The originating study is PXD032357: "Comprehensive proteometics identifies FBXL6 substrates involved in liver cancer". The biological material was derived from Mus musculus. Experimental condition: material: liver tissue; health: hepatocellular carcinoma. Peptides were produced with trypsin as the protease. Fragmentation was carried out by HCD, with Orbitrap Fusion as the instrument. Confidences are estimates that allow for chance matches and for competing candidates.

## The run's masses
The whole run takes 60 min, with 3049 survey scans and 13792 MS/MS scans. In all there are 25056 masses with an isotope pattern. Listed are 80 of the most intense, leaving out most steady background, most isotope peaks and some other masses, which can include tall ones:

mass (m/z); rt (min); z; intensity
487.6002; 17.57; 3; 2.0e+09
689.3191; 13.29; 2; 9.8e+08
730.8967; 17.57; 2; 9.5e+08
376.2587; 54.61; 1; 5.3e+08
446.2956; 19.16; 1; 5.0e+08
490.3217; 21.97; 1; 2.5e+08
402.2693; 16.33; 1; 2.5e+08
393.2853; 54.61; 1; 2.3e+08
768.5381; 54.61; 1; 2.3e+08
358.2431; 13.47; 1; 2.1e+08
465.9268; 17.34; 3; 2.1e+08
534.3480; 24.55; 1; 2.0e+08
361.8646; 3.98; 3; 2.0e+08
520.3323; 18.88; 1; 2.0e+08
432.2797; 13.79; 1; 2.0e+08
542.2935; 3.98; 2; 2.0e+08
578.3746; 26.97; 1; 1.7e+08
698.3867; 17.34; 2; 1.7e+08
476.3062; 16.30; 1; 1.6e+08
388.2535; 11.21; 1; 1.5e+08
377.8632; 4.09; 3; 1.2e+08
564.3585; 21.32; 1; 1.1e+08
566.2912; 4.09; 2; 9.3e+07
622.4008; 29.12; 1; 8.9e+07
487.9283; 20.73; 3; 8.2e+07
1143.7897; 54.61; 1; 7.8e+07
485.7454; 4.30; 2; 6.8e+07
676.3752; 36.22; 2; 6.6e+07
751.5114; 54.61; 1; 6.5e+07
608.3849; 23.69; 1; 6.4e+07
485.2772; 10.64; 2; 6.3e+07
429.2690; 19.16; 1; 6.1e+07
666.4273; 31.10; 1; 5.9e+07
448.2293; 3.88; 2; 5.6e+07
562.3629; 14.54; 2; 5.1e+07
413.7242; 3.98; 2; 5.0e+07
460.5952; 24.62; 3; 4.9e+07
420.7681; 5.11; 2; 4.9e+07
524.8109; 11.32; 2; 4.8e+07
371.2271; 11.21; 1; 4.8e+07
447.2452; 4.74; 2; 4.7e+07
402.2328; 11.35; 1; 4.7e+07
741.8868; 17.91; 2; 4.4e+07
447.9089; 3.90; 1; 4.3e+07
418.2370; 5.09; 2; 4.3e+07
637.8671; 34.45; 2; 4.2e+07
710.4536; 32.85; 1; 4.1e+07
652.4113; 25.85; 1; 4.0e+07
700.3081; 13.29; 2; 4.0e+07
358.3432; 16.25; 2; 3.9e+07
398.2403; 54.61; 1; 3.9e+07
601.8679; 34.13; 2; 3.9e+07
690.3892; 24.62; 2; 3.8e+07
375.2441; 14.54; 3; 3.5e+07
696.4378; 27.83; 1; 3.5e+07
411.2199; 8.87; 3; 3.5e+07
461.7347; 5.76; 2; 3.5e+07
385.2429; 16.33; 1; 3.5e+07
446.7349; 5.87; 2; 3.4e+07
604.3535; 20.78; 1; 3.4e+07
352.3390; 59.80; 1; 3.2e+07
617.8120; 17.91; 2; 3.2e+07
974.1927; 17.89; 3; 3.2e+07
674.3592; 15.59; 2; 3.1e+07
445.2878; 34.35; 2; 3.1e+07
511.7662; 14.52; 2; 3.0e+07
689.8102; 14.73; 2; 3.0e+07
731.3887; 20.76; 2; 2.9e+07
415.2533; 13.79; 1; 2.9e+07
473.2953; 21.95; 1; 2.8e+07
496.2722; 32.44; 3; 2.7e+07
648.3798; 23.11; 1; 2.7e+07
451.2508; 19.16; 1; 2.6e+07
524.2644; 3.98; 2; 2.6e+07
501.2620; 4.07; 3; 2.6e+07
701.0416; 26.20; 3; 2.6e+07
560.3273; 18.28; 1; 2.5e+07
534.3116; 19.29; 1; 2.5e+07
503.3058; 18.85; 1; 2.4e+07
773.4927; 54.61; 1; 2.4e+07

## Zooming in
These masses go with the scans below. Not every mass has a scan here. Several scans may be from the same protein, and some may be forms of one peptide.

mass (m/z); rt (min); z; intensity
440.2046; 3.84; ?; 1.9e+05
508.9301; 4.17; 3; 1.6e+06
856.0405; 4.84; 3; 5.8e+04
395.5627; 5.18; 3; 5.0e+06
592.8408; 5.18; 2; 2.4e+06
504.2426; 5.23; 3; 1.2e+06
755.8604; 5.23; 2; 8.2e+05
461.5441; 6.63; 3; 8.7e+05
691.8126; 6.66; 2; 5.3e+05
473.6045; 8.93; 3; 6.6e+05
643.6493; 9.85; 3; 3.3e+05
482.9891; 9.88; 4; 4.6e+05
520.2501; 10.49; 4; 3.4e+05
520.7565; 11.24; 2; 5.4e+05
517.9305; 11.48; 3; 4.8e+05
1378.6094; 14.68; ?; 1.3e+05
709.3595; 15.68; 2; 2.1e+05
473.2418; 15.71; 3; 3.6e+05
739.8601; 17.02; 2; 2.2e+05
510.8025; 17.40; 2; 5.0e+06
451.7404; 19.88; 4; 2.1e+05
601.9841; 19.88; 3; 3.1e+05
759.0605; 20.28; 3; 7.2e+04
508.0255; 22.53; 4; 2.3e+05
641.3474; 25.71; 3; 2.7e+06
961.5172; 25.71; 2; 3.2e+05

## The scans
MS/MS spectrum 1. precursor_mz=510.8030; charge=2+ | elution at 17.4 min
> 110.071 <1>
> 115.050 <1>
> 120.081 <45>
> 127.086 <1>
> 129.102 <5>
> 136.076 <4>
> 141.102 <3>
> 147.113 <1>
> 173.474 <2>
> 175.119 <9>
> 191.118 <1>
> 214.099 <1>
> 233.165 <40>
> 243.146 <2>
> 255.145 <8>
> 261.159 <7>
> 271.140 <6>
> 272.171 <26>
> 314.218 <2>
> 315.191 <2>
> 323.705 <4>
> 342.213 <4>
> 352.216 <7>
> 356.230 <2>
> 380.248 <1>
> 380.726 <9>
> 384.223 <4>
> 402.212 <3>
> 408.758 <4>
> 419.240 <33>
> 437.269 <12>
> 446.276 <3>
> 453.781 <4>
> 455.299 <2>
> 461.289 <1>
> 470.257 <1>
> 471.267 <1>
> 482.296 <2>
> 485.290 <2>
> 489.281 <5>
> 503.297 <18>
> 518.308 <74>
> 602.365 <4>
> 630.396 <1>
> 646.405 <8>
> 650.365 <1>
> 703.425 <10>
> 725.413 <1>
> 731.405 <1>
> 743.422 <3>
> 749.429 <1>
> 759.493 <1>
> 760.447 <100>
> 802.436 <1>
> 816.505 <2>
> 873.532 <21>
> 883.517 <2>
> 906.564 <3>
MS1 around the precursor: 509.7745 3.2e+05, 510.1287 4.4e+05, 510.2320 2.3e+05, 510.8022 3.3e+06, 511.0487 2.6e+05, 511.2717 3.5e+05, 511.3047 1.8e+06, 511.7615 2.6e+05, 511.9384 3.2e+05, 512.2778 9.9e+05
Proposed sequence: FLK(+114.04)VFPR
Estimated probability: 99%
Marked peaks: 120.08 -> F immonium, 175.12 -> y(1)+, 233.17 -> a(2)+, 243.15 -> b(2)-H2O+, 255.15 -> y(2)-NH3+, 261.16 -> b(2)+, 272.17 -> y(2)+, 314.22 -> internal K(+114.04)V-CO, 342.21 -> internal K(+114.04)V, 356.23 -> internal LK(+114.04), 380.73 -> y(5)++, 402.21 -> y(3)-NH3+, 419.24 -> y(3)+, 437.27 -> y(6)++, 455.30 -> internal LK(+114.04)V, 485.29 -> b(3)-H2O+, 489.28 -> internal K(+114.04)VF, 503.30 -> b(3)+, 518.31 -> y(4)+, 602.37 -> b(4)+, 743.42 -> y(5)-NH3+, 749.43 -> b(5)+, 760.45 -> y(5)+, 873.53 -> y(6)+

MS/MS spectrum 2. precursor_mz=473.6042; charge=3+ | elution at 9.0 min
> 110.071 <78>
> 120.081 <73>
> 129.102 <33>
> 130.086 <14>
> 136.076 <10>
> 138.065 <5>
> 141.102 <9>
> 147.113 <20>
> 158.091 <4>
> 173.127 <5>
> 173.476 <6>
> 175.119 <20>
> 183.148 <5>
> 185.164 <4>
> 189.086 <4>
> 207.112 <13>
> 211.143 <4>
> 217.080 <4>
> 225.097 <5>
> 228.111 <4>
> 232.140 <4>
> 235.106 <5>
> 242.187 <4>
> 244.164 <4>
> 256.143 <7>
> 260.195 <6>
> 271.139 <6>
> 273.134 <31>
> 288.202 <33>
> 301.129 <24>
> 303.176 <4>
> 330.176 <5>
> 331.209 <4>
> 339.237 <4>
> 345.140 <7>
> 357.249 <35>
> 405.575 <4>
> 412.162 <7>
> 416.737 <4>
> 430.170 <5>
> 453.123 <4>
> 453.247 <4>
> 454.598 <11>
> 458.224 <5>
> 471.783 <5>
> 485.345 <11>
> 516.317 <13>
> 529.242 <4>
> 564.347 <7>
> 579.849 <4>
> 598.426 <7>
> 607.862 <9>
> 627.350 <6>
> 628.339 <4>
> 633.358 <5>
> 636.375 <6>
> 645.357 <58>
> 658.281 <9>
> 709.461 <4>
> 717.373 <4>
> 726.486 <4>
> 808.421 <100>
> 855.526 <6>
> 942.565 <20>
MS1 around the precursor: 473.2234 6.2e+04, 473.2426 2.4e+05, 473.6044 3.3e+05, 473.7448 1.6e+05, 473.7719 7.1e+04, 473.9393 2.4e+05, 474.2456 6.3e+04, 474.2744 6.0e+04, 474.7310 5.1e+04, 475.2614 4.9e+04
Proposed sequence: FSK(+114.04)SEQLKPLK
Estimated probability: 99%
Marked peaks: 120.08 -> F immonium, 129.10 -> y(1)-H2O+, 130.09 -> y(1)-NH3+, 147.11 -> y(1)+, 207.11 -> a(2)+, 235.11 -> b(2)+, 242.19 -> y(2)-H2O+, 260.20 -> y(2)+, 339.24 -> y(3)-H2O+, 345.14 -> internal SEQ, 357.25 -> y(3)+, 458.22 -> internal SEQL, 471.78 -> y(8)++, 485.35 -> y(4)+, 598.43 -> y(5)+, 628.34 -> b(10)-NH3++, 636.38 -> y(10)++, 709.46 -> y(6)-NH3+, 726.49 -> y(6)+, 855.53 -> y(7)+, 942.57 -> y(8)+

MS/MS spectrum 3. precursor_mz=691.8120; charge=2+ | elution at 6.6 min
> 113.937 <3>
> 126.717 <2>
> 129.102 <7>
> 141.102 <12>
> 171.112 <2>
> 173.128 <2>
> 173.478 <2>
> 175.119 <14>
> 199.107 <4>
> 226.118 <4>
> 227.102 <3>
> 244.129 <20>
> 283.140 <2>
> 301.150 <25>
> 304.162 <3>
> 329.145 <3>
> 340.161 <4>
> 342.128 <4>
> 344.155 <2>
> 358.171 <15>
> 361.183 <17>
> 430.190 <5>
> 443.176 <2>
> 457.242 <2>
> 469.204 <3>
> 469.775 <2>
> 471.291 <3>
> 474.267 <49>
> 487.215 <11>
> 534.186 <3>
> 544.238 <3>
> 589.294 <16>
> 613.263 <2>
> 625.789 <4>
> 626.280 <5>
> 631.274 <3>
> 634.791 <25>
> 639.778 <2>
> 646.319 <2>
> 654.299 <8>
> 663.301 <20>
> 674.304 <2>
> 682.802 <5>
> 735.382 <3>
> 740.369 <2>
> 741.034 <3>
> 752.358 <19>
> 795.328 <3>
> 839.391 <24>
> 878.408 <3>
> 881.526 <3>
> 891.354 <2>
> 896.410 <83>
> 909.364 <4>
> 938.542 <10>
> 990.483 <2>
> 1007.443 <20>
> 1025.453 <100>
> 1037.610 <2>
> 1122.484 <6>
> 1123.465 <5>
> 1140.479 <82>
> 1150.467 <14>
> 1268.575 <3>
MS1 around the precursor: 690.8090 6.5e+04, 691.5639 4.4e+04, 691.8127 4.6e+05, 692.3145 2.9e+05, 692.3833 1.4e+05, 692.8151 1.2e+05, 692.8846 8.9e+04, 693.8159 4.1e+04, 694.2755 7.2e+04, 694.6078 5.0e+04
Proposed sequence: K(+114.04)DEGSYDLGER
Estimated probability: 99%
Marked peaks: 171.11 -> internal LG, 175.12 -> y(1)+, 304.16 -> y(2)+, 340.16 -> b(2)-H2O+, 344.16 -> y(3)-NH3+, 358.17 -> b(2)+, 361.18 -> y(3)+, 457.24 -> y(4)-NH3+, 469.20 -> b(3)-H2O+, 474.27 -> y(4)+, 487.22 -> b(3)+, 544.24 -> b(4)+, 589.29 -> y(5)+, 613.26 -> b(5)-H2O+, 631.27 -> b(5)+, 682.80 -> parent-H2O++, 752.36 -> y(6)+, 839.39 -> y(7)+, 878.41 -> y(8)-H2O+, 891.35 -> b(7)-H2O+, 896.41 -> y(8)+, 909.36 -> b(7)+, 1007.44 -> y(9)-H2O+, 1025.45 -> y(9)+, 1140.48 -> y(10)+

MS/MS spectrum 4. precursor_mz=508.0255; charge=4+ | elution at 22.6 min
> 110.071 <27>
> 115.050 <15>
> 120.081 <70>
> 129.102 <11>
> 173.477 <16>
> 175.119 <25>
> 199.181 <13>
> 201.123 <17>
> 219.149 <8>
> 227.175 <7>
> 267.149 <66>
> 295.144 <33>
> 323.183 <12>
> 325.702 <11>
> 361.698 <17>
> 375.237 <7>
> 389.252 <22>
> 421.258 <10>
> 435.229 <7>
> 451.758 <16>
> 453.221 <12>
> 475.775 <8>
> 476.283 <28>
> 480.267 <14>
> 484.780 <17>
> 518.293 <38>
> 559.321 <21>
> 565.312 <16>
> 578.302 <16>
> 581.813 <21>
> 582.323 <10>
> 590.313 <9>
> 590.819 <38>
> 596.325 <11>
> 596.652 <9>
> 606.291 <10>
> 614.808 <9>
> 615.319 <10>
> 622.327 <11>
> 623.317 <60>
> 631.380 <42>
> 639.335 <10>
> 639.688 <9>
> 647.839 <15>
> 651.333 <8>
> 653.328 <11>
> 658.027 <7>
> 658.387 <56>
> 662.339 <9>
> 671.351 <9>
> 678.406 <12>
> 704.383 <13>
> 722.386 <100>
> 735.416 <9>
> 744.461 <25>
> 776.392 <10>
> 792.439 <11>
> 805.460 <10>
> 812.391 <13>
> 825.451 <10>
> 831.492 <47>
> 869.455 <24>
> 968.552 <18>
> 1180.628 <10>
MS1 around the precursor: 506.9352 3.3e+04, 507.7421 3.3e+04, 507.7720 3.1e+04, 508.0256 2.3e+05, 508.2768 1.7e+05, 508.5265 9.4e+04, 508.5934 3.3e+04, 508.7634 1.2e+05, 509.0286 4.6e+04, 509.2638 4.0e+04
Proposed sequence: K(+114.04)HLEINPDHSIIETLR
Estimated probability: 99%
Marked peaks: 110.07 -> H immonium, 175.12 -> y(1)+, 389.25 -> y(3)+, 475.78 -> y(8)-H2O++, 484.78 -> y(8)++, 518.29 -> y(4)+, 581.81 -> y(10)-H2O++, 590.82 -> y(10)++, 596.33 -> y(15)+++, 622.33 -> b(4)+, 631.38 -> y(5)+, 647.84 -> y(11)++, 704.38 -> y(12)++, 735.42 -> b(5)+, 744.46 -> y(6)+, 825.45 -> y(14)++, 831.49 -> y(7)+, 968.55 -> y(8)+, 1180.63 -> y(10)+
Looks chimeric with: FFVM(+15.99)TSLR (2+, m/z 508.77): 295.14 -> b(2)+, 375.24 -> y(3)+, 476.28 -> y(4)+, 623.32 -> y(5)+, 722.39 -> y(6)+, 869.46 -> y(7)+

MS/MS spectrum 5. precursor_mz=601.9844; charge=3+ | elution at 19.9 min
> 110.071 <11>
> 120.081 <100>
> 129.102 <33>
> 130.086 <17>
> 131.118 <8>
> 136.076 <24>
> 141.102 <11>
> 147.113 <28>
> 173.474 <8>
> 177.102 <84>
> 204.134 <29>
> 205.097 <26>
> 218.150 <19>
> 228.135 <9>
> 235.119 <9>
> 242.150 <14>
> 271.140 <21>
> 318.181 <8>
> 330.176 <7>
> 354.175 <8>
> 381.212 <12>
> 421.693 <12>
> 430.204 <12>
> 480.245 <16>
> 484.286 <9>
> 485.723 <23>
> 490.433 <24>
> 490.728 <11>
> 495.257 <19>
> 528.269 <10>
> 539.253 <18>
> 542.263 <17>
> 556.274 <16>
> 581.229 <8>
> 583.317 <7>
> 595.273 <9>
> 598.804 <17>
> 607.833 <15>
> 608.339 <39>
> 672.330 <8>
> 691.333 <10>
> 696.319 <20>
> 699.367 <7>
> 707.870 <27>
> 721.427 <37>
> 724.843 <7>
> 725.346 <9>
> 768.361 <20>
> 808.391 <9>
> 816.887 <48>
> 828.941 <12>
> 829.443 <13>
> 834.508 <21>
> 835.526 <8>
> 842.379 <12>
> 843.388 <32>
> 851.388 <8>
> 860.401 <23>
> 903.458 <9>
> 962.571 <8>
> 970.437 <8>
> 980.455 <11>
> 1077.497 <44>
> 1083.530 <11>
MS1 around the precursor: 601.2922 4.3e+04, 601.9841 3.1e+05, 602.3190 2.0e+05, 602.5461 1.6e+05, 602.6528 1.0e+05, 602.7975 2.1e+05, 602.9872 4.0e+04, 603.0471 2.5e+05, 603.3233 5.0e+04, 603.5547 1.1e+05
Proposed sequence: FK(+114.04)AEHDQLLLNYAK
Estimated probability: 99%
Marked peaks: 110.07 -> H immonium, 120.08 -> F immonium, 129.10 -> y(1)-H2O+, 130.09 -> y(1)-NH3+, 136.08 -> Y immonium, 147.11 -> y(1)+, 218.15 -> y(2)+, 228.14 -> internal LN, 242.15 -> internal QL, 381.21 -> y(3)+, 421.69 -> b(6)++, 485.72 -> b(7)++, 495.26 -> y(4)+, 542.26 -> b(8)++, 598.80 -> b(9)++, 607.83 -> y(10)++, 608.34 -> y(5)+, 707.87 -> y(12)++, 721.43 -> y(6)+, 828.94 -> y(13)++, 829.44 -> y(13)++ 13C, 834.51 -> y(7)+, 842.38 -> b(6)+, 962.57 -> y(8)+, 970.44 -> b(7)+, 1083.53 -> b(8)+

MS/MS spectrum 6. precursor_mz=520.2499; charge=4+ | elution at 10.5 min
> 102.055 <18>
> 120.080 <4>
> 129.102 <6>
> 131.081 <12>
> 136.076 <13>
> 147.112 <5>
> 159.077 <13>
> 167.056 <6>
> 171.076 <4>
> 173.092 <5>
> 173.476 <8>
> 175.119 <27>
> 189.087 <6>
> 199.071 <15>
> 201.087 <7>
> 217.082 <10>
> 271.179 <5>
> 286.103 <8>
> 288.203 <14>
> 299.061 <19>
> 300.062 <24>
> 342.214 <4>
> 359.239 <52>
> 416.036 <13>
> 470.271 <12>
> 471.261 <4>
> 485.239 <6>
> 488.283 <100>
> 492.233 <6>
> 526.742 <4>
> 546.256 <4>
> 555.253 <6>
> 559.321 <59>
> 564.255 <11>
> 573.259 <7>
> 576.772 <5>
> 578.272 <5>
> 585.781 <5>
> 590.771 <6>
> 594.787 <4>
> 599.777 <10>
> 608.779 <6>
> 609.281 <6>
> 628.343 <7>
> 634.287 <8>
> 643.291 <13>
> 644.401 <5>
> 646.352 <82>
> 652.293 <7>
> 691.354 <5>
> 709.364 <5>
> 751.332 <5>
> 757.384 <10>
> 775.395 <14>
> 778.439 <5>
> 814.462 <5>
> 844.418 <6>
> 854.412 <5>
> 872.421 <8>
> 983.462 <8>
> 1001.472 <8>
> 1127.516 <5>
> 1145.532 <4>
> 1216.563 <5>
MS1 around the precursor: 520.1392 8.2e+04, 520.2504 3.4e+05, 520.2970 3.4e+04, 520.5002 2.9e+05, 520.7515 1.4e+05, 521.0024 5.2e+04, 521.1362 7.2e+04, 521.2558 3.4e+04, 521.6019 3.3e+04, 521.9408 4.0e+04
Proposed sequence: ESK(+114.04)HLYEGSASESAEALR
Estimated probability: 99%
Marked peaks: 102.06 -> a(1)+, 131.08 -> internal SA-CO, 136.08 -> Y immonium, 159.08 -> internal SA, 173.09 -> internal AE-CO, 175.12 -> y(1)+, 189.09 -> a(2)+, 199.07 -> b(2)-H2O+, 201.09 -> internal AE, 217.08 -> b(2)+, 271.18 -> y(2)-NH3+, 288.20 -> y(2)+, 342.21 -> y(3)-NH3+, 359.24 -> y(3)+, 470.27 -> y(4)-H2O+, 471.26 -> y(4)-NH3+, 488.28 -> y(4)+, 492.23 -> b(7)-H2O++, 559.32 -> y(5)+, 564.26 -> b(9)-H2O++, 573.26 -> b(9)++, 578.27 -> b(4)-H2O+, 594.79 -> y(12)-H2O++, 599.78 -> b(10)-H2O++, 608.78 -> b(10)++, 609.28 -> b(10)++ 13C, 628.34 -> y(6)-H2O+, 643.29 -> b(11)-H2O++, 646.35 -> y(6)+, 652.29 -> b(11)++, 691.35 -> b(5)-H2O+, 709.36 -> b(5)+, 751.33 -> b(13)-H2O++, 757.38 -> y(7)-H2O+, 775.40 -> y(7)+, 844.42 -> y(8)-H2O+, 854.41 -> b(6)-H2O+, 872.42 -> b(6)+, 983.46 -> b(7)-H2O+, 1001.47 -> b(7)+, 1127.52 -> b(9)-H2O+, 1145.53 -> b(9)+, 1216.56 -> b(10)+

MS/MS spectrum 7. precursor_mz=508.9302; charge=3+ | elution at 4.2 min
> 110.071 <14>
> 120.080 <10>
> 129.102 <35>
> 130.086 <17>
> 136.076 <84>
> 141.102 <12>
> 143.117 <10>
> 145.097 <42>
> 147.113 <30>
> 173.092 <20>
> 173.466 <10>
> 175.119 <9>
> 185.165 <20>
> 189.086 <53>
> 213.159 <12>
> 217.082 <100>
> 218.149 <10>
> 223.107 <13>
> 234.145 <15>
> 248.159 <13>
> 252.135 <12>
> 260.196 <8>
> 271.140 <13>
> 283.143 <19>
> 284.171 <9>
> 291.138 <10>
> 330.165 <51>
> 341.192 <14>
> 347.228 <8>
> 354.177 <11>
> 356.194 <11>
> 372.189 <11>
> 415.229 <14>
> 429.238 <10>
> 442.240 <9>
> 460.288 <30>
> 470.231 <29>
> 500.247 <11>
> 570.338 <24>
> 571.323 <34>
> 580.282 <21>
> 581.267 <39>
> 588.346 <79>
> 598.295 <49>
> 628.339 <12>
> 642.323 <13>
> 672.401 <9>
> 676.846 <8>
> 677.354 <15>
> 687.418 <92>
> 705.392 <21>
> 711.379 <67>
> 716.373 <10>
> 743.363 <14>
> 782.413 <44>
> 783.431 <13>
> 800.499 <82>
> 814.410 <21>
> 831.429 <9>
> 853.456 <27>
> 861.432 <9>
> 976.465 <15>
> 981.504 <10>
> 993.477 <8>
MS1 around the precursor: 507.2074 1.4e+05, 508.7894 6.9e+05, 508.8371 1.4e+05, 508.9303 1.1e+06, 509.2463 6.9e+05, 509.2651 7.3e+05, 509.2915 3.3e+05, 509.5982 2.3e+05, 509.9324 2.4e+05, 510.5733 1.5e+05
Proposed sequence: TAK(+114.04)EQAALQEGHK
Estimated probability: 99%
Marked peaks: 110.07 -> H immonium, 129.10 -> y(1)-H2O+, 130.09 -> y(1)-NH3+, 145.10 -> a(2)+, 147.11 -> y(1)+, 173.09 -> b(2)+, 271.14 -> internal QAA, 284.17 -> y(2)+, 291.14 -> y(5)-NH3++, 341.19 -> y(3)+, 356.19 -> y(6)++, 372.19 -> b(6)++, 415.23 -> b(3)+, 470.23 -> y(4)+, 500.25 -> internal K(+114.04)EQ, 580.28 -> y(5)-H2O+, 581.27 -> y(5)-NH3+, 598.30 -> y(5)+, 676.85 -> y(11)++, 711.38 -> y(6)+, 743.36 -> b(6)+, 782.41 -> y(7)+, 814.41 -> b(7)+, 853.46 -> y(8)+, 981.50 -> y(9)+

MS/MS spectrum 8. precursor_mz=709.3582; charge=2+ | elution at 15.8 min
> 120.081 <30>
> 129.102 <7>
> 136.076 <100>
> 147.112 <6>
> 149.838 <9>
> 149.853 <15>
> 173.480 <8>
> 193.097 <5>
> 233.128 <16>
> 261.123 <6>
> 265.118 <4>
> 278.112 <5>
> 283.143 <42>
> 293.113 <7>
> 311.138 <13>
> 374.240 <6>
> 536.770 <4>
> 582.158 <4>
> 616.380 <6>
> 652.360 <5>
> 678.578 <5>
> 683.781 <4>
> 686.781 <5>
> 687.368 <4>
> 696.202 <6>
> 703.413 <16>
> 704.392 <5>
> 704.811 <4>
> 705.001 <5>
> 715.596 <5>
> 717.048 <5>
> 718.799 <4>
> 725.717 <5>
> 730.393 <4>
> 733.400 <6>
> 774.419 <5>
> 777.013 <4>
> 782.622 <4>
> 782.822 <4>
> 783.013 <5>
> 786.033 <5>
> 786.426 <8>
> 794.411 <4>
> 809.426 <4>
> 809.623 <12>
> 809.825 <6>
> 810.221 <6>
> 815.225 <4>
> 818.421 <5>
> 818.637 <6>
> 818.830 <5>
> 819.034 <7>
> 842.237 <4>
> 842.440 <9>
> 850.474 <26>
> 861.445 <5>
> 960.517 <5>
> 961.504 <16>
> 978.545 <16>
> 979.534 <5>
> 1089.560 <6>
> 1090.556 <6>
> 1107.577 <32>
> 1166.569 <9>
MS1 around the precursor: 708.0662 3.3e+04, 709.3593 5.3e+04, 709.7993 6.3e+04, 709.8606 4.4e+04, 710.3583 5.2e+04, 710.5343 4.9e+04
Proposed sequence: FYEQFSK(+114.04)NIK
Estimated probability: 98%
Marked peaks: 120.08 -> F immonium, 129.10 -> y(1)-H2O+, 136.08 -> Y immonium, 147.11 -> y(1)+, 265.12 -> internal YE-CO, 283.14 -> a(2)+, 293.11 -> internal YE, 311.14 -> b(2)+, 374.24 -> y(3)+, 616.38 -> y(4)+, 703.41 -> y(5)+, 850.47 -> y(6)+, 960.52 -> y(7)-H2O+, 961.50 -> y(7)-NH3+, 978.55 -> y(7)+, 1089.56 -> y(8)-H2O+, 1090.56 -> y(8)-NH3+, 1107.58 -> y(8)+

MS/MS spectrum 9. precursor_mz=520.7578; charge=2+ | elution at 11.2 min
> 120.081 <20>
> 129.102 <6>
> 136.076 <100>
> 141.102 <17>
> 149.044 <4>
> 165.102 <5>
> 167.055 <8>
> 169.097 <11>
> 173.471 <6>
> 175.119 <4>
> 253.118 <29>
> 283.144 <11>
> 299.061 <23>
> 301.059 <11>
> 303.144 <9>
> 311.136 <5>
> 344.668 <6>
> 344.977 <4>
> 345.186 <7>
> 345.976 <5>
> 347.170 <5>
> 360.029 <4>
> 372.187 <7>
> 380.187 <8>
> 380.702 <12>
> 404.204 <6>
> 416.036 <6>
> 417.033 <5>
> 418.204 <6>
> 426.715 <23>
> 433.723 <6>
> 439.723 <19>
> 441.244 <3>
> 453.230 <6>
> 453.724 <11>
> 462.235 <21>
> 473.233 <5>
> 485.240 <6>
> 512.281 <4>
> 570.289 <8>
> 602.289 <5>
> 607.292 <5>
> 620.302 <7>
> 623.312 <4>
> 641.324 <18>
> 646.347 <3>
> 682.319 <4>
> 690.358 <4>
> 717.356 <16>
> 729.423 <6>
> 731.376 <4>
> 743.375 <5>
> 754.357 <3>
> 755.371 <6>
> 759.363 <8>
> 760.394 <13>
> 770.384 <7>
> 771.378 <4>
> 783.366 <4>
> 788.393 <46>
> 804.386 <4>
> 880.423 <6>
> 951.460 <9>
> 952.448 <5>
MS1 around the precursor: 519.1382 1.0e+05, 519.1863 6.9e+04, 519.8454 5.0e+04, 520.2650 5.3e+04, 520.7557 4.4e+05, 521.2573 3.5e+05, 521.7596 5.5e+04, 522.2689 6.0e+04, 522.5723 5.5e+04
Proposed sequence: APTK(+114.04)EFYA
Estimated probability: 90%
Marked peaks: 120.08 -> F immonium, 136.08 -> Y immonium, 141.10 -> a(2)+, 169.10 -> b(2)+, 253.12 -> y(2)+, 372.19 -> internal K(+114.04)E, 441.24 -> internal PTK(+114.04), 473.23 -> internal TK(+114.04)E, 485.24 -> y(7)++, 512.28 -> b(4)+, 570.29 -> internal PTK(+114.04)E, 620.30 -> internal TK(+114.04)EF, 623.31 -> b(5)-H2O+, 641.32 -> b(5)+, 682.32 -> internal K(+114.04)EFY, 717.36 -> internal PTK(+114.04)EF, 760.39 -> a(6)+, 770.38 -> b(6)-H2O+, 771.38 -> y(5)+, 788.39 -> b(6)+, 880.42 -> internal PTK(+114.04)EFY, 951.46 -> b(7)+, 952.45 -> y(7)-NH3+

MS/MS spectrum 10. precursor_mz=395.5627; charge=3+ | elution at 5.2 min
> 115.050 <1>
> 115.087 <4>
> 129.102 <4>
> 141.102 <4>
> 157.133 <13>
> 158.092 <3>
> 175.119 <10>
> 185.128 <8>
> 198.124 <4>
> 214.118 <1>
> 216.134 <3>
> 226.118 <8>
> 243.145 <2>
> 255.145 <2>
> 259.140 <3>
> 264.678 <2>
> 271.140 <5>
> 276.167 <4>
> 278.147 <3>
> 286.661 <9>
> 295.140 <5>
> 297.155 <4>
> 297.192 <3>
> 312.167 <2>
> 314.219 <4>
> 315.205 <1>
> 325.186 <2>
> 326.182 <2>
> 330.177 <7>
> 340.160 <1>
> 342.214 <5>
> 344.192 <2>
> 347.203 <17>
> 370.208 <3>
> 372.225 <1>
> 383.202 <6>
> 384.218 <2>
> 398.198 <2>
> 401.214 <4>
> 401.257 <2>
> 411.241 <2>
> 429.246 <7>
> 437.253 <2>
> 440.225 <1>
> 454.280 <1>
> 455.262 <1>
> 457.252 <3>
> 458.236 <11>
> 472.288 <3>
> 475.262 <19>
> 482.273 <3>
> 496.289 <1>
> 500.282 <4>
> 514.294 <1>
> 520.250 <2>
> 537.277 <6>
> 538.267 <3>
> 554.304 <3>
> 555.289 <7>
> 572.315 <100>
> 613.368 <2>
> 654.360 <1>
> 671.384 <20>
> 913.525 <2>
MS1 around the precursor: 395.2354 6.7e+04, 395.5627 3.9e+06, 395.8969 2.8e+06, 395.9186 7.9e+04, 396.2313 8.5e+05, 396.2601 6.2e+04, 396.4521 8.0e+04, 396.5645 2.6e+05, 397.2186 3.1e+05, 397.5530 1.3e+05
Proposed sequence: IASK(+114.04)VPQATR
Estimated probability: 99%
Marked peaks: 157.13 -> a(2)+, 158.09 -> y(1)-NH3+, 175.12 -> y(1)+, 185.13 -> b(2)+, 198.12 -> internal PQ-CO, 226.12 -> internal PQ, 259.14 -> y(2)-NH3+, 276.17 -> y(2)+, 278.15 -> y(5)-NH3++, 286.66 -> y(5)++, 297.16 -> internal PQA, 314.22 -> internal K(+114.04)V-CO, 325.19 -> internal VPQ, 330.18 -> y(3)-NH3+, 342.21 -> internal K(+114.04)V, 347.20 -> y(3)+, 383.20 -> internal ASK(+114.04)-H2O, 401.21 -> internal ASK(+114.04), 429.25 -> internal SK(+114.04)V, 455.26 -> b(8)++, 457.25 -> y(4)-H2O+, 458.24 -> y(4)-NH3+, 475.26 -> y(4)+, 496.29 -> b(4)-H2O+, 500.28 -> internal ASK(+114.04)V, 514.29 -> b(4)+, 554.30 -> y(5)-H2O+, 555.29 -> y(5)-NH3+, 572.32 -> y(5)+, 613.37 -> b(5)+, 654.36 -> y(6)-NH3+, 671.38 -> y(6)+, 913.53 -> y(7)+

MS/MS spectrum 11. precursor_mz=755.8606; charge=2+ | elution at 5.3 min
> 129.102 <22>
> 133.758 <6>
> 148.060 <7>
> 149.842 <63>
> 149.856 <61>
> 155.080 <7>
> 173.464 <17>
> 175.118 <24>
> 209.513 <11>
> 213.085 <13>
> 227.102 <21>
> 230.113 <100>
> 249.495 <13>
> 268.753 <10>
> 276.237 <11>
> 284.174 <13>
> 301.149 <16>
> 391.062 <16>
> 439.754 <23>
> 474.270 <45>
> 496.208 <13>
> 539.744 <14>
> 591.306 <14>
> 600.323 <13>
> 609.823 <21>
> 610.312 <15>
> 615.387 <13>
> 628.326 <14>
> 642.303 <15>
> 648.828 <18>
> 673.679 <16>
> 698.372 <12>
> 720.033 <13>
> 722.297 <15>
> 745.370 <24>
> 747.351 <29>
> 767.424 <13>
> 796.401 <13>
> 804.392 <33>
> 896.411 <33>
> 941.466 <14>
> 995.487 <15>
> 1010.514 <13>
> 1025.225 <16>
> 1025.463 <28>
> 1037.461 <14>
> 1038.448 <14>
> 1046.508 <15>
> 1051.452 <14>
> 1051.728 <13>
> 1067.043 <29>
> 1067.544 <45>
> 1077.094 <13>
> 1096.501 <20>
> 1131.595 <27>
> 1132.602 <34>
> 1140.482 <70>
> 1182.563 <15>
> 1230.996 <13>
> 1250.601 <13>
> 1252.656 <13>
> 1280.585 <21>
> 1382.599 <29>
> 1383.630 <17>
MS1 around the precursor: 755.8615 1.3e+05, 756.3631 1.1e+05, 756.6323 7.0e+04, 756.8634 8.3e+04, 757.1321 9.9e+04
Relative to scan 3, this peptide measures about 128.10 Da heavier. Recurring here: that scan's y(1)+, y(4)+, y(8)+, y(9)+ and y(10)+. Moved by the same mass: that scan's b(7)+ to 1037.46 (b(8)+ here).
Proposed sequence: KK(+114.04)DEGSYDLGER
Estimated probability: 90%
Not ruled out: K(+114.04)KDEGSYDLGER (10%)
Too few site-determining ions to place the modification firmly.
Marked peaks for the leading candidate: 175.12 -> y(1)+, 474.27 -> y(4)+, 747.35 -> parent-NH3++, 896.41 -> y(8)+, 1025.46 -> y(9)+, 1037.46 -> b(8)+, 1140.48 -> y(10)+, 1382.60 -> y(11)+

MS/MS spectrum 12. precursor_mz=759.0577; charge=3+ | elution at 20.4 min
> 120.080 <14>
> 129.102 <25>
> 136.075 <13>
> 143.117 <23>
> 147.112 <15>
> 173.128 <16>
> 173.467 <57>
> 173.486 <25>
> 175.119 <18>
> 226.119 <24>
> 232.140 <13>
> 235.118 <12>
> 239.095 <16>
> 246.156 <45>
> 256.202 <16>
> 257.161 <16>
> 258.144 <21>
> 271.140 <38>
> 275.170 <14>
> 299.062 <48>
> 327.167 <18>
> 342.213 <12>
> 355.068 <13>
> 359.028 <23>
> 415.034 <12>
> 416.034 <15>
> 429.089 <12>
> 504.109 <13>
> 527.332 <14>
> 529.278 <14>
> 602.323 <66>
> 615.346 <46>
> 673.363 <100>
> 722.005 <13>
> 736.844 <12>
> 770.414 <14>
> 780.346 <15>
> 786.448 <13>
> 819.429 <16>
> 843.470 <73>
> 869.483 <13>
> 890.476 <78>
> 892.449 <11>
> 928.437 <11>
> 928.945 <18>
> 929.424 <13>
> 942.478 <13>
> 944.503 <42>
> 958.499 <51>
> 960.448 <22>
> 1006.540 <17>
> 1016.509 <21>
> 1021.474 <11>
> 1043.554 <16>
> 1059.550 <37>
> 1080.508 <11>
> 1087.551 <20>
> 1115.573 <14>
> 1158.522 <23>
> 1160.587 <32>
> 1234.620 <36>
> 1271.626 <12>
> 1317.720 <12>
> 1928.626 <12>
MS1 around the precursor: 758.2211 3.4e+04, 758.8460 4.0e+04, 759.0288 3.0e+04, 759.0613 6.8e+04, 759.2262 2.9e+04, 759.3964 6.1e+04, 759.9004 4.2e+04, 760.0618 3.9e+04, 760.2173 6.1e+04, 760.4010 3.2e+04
Proposed sequence: KGVK(+114.04)YEAPQTTDGLAGALDAR
Estimated probability: 75%
Not ruled out: K(+114.04)GVKYEAPQTTDGLAGALDAR (20%)
Too few site-determining ions to place the modification firmly.
Marked peaks for the leading candidate: 136.08 -> Y immonium, 175.12 -> y(1)+, 246.16 -> y(2)+, 327.17 -> internal PQT, 527.33 -> b(4)+, 602.32 -> y(6)+, 673.36 -> y(7)+, 736.84 -> b(13)-NH3++, 786.45 -> y(8)+, 819.43 -> b(6)+, 843.47 -> y(9)+, 890.48 -> b(7)+, 892.45 -> b(17)-H2O++, 958.50 -> y(10)+, 1059.55 -> y(11)+, 1115.57 -> b(9)+, 1160.59 -> y(12)+, 1271.63 -> y(13)-NH3+

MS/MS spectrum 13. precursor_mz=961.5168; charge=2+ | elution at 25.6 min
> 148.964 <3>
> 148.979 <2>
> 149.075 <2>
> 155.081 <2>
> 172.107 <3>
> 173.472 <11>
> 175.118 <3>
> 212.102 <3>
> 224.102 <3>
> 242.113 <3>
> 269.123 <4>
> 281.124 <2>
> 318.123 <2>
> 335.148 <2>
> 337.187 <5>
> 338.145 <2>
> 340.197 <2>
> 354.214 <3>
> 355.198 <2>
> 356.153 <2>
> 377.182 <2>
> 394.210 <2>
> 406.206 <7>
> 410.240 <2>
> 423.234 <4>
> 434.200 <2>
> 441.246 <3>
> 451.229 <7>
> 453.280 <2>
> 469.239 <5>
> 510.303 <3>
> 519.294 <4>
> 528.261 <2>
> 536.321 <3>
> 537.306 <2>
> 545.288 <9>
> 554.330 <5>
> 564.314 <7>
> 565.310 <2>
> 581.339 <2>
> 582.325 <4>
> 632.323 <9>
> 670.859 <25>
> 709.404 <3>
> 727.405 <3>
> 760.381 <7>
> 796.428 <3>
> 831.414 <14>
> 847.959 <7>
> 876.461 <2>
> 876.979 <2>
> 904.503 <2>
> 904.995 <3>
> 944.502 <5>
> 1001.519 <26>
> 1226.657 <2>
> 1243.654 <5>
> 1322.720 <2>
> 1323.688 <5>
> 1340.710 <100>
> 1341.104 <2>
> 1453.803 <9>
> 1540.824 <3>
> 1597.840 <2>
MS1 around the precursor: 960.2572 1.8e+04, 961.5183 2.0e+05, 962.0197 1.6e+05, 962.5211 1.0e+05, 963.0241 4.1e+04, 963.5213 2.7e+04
Proposed sequence: LGGPGSLPK(+114.04)GLAQSPLC(+57.02)R
Estimated probability: 99%
Marked peaks: 155.08 -> internal GP, 175.12 -> y(1)+, 212.10 -> internal GGP, 224.10 -> internal PGS-H2O, 242.11 -> internal PGS, 269.12 -> internal GGPG, 318.12 -> y(2)-NH3+, 335.15 -> y(2)+, 340.20 -> internal PK(+114.04), 355.20 -> internal PGSL, 441.25 -> a(6)+, 451.23 -> b(6)-H2O+, 453.28 -> internal LPK(+114.04), 469.24 -> b(6)+, 510.30 -> internal LPK(+114.04)G, 528.26 -> y(4)-NH3+, 537.31 -> b(11)-H2O++, 545.29 -> y(4)+, 554.33 -> a(7)+, 564.31 -> b(7)-H2O+, 581.34 -> internal PK(+114.04)GLA, 582.33 -> b(7)+, 632.32 -> y(5)+, 670.86 -> y(11)++, 709.40 -> internal PK(+114.04)GLAQ, 727.41 -> y(12)++, 760.38 -> y(6)+, 831.41 -> y(7)+, 847.96 -> y(15)++, 876.46 -> y(16)++, 904.50 -> b(9)-NH3+, 944.50 -> y(8)+, 1001.52 -> y(9)+, 1243.65 -> y(10)+, 1322.72 -> y(11)-H2O+, 1323.69 -> y(11)-NH3+, 1340.71 -> y(11)+, 1453.80 -> y(12)+, 1540.82 -> y(13)+, 1597.84 -> y(14)+

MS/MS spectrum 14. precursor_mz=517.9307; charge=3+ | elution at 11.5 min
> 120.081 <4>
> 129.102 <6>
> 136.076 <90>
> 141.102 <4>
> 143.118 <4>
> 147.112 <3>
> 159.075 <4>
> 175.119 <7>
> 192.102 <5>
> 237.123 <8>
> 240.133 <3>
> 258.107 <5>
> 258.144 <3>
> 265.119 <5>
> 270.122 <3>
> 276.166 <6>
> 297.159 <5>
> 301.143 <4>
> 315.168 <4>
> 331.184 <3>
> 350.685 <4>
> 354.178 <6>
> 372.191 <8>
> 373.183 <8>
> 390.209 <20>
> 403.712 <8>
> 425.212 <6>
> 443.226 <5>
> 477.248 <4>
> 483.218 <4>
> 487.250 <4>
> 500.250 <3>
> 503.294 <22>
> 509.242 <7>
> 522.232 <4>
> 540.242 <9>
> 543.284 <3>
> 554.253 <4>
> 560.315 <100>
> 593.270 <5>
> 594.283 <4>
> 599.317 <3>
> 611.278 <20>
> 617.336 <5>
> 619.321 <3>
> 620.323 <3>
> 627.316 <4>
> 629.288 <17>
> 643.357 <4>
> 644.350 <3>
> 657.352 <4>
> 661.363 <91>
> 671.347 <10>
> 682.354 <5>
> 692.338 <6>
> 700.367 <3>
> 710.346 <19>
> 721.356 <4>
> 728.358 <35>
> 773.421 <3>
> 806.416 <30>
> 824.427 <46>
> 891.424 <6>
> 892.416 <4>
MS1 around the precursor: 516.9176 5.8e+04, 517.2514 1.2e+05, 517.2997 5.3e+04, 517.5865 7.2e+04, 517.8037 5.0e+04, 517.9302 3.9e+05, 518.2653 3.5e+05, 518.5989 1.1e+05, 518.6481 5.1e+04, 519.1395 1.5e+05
Proposed sequence: EK(+114.04)ADAVYTGLNTR
Estimated probability: 99%
Marked peaks: 136.08 -> Y immonium, 159.08 -> internal TG, 175.12 -> y(1)+, 237.12 -> internal YT-CO, 258.11 -> internal ADA, 265.12 -> internal YT, 276.17 -> y(2)+, 331.18 -> y(6)++, 354.18 -> b(2)-H2O+, 372.19 -> b(2)+, 373.18 -> y(3)-NH3+, 390.21 -> y(3)+, 403.71 -> y(7)-H2O++, 425.21 -> b(3)-H2O+, 443.23 -> b(3)+, 500.25 -> internal K(+114.04)ADA, 503.29 -> y(4)+, 540.24 -> b(4)-H2O+, 543.28 -> y(5)-NH3+, 560.32 -> y(5)+, 611.28 -> b(5)-H2O+, 629.29 -> b(5)+, 643.36 -> y(6)-H2O+, 661.36 -> y(6)+, 700.37 -> a(6)+, 710.35 -> b(6)-H2O+, 728.36 -> b(6)+, 806.42 -> y(7)-H2O+, 824.43 -> y(7)+, 891.42 -> b(7)+

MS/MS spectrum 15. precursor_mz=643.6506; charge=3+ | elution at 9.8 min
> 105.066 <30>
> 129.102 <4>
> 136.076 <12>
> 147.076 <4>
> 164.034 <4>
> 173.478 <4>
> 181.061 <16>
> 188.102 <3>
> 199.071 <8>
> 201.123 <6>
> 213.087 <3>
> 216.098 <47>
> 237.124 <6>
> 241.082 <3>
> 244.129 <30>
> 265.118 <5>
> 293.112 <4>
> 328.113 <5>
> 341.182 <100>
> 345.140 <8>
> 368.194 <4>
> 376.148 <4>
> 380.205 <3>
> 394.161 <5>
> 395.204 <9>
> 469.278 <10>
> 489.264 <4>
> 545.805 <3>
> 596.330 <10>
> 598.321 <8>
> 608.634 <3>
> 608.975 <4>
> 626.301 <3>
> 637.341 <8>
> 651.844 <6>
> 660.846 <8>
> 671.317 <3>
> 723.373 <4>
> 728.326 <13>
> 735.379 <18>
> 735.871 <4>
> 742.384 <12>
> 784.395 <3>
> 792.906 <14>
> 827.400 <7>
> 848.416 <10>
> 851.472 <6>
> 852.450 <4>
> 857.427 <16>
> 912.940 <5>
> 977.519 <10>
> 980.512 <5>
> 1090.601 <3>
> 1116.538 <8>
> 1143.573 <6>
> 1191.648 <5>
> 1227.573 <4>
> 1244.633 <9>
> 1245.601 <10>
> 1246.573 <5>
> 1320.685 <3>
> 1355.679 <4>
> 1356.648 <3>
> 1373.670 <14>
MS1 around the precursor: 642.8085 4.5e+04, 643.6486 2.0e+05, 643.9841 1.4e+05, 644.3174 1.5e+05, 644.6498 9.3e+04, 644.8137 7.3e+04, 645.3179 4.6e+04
Proposed sequence: SQETYETLK(+114.04)HEKPPQ
Estimated probability: 99%
Marked peaks: 136.08 -> Y immonium, 147.08 -> y(1)+, 188.10 -> a(2)+, 199.07 -> b(2)-NH3+, 216.10 -> b(2)+, 237.12 -> internal TY-CO, 244.13 -> y(2)+, 265.12 -> internal TY, 293.11 -> internal YE, 328.11 -> b(3)-NH3+, 341.18 -> y(3)+, 345.14 -> b(3)+, 368.19 -> y(6)++, 376.15 -> internal ETY-H2O, 380.21 -> internal K(+114.04)H, 394.16 -> internal ETY, 395.20 -> internal HEK, 469.28 -> y(4)+, 489.26 -> y(7)++, 545.81 -> y(8)++, 596.33 -> y(9)++, 598.32 -> y(5)+, 637.34 -> internal K(+114.04)HEK, 651.84 -> y(10)-H2O++, 660.85 -> y(10)++, 735.38 -> y(6)+, 742.38 -> y(11)++, 784.40 -> y(12)-NH3++, 792.91 -> y(12)++, 848.42 -> y(13)-H2O++, 857.43 -> y(13)++, 912.94 -> y(14)-NH3++, 977.52 -> y(7)+, 1090.60 -> y(8)+, 1191.65 -> y(9)+, 1320.69 -> y(10)+

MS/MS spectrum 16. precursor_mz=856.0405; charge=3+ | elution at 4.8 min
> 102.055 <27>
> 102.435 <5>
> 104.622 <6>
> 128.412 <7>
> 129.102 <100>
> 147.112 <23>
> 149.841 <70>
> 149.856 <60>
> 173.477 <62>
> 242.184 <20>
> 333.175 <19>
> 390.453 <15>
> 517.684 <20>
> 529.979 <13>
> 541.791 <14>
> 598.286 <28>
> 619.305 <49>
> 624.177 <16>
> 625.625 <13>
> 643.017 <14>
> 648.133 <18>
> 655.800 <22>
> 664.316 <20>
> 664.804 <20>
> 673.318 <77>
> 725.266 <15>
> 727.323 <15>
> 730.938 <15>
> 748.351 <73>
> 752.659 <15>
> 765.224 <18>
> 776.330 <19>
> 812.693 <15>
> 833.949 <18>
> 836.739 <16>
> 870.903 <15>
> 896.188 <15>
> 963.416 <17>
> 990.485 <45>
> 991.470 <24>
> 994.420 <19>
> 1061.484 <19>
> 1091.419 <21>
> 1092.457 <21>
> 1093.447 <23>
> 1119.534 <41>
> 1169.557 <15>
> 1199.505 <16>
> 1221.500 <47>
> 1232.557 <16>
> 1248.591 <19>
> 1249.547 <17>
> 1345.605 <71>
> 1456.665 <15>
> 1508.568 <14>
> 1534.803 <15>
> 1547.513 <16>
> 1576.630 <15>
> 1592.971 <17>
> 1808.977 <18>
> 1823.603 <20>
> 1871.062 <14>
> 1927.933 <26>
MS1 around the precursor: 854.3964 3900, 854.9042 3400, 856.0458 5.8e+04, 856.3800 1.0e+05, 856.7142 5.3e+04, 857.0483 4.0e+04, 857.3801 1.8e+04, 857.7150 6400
Proposed sequence: LKEC(+57.02)EDTSEEPEEK(+114.04)EGTQGEK
Estimated probability: 99%
Marked peaks: 102.06 -> E immonium, 129.10 -> y(1)-H2O+, 147.11 -> y(1)+, 242.18 -> b(2)+, 333.18 -> y(3)+, 598.29 -> internal PEEK(+114.04), 619.31 -> y(6)+, 664.32 -> y(11)-H2O++, 664.80 -> y(11)-NH3++, 673.32 -> y(11)++, 727.32 -> internal PEEK(+114.04)E, 748.35 -> y(7)+, 963.42 -> b(8)+, 990.49 -> y(8)+, 994.42 -> b(16)-NH3++, 1092.46 -> b(9)+, 1119.53 -> y(9)+, 1221.50 -> b(10)+, 1248.59 -> y(10)+, 1345.61 -> y(11)+, 1456.67 -> y(12)-H2O+, 1576.63 -> b(13)+

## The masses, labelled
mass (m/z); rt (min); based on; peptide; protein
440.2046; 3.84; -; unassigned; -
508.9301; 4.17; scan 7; TAK(+114.04)EQAALQEGHK; Slc43a2
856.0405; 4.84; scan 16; LKEC(+57.02)EDTSEEPEEK(+114.04)EGTQGEK; Slc43a2
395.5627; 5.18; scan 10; IASK(+114.04)VPQATR; a variant or close relative of Apol9b
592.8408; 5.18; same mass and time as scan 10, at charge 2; IASK(+114.04)VPQATR; a variant or close relative of Apol9b
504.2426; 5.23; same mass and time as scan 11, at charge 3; KK(+114.04)DEGSYDLGER (site uncertain); Sdc2
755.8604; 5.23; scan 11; KK(+114.04)DEGSYDLGER (site uncertain); Sdc2
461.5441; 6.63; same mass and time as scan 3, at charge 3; K(+114.04)DEGSYDLGER; Sdc2
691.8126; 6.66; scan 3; K(+114.04)DEGSYDLGER; Sdc2
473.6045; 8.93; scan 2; FSK(+114.04)SEQLKPLK; Epha2
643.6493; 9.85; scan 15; SQETYETLK(+114.04)HEKPPQ; Fcer1g
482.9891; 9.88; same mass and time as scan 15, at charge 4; SQETYETLK(+114.04)HEKPPQ; Fcer1g
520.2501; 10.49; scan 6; ESK(+114.04)HLYEGSASESAEALR; Apol9b
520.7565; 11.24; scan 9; APTK(+114.04)EFYA; Sdc2
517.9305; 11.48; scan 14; EK(+114.04)ADAVYTGLNTR; Fcer1g
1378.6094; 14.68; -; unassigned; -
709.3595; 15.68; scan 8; FYEQFSK(+114.04)NIK; Hsp90aa1
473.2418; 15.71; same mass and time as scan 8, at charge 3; FYEQFSK(+114.04)NIK; Hsp90aa1
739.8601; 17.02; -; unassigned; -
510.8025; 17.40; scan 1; FLK(+114.04)VFPR; Apol9b
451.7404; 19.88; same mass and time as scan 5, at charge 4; FK(+114.04)AEHDQLLLNYAK; Lmnb1
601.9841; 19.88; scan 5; FK(+114.04)AEHDQLLLNYAK; Lmnb1
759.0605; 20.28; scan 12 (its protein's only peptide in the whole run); KGVK(+114.04)YEAPQTTDGLAGALDAR (site uncertain); Tom1 (rests on one peptide)
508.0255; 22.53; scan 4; K(+114.04)HLEINPDHSIIETLR; Hsp90aa1
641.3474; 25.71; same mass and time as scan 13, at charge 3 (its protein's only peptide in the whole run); LGGPGSLPK(+114.04)GLAQSPLC(+57.02)R; Lrrc58 (rests on one peptide)
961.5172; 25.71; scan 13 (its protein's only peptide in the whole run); LGGPGSLPK(+114.04)GLAQSPLC(+57.02)R; Lrrc58 (rests on one peptide)

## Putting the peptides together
- Scans 1, 6 and 10: 3 peptides of Apolipoprotein L 9b (Apol9b, Q8C7I4) or of its close relatives.
- Scans 3, 9 and 11: 3 peptides of Syndecan-2 (Sdc2, P43407). These scans cover residues 174-185 and 195-202 of its 202 residues.
- Scans 4 and 8: 2 peptides of Heat shock protein HSP 90-alpha (Hsp90aa1, P07901). These scans cover residues 438-447 and 633-648 of its 733 residues.
- Scans 7 and 16: 2 peptides of Large neutral amino acids transporter small subunit 4 (Slc43a2, Q8CGA3). These scans cover residues 281-293 and 389-409 of its 568 residues.
- Scans 14 and 15: 2 peptides of High affinity immunoglobulin epsilon receptor subunit gamma (Fcer1g, P20491). These scans cover residues 59-86 of its 86 residues.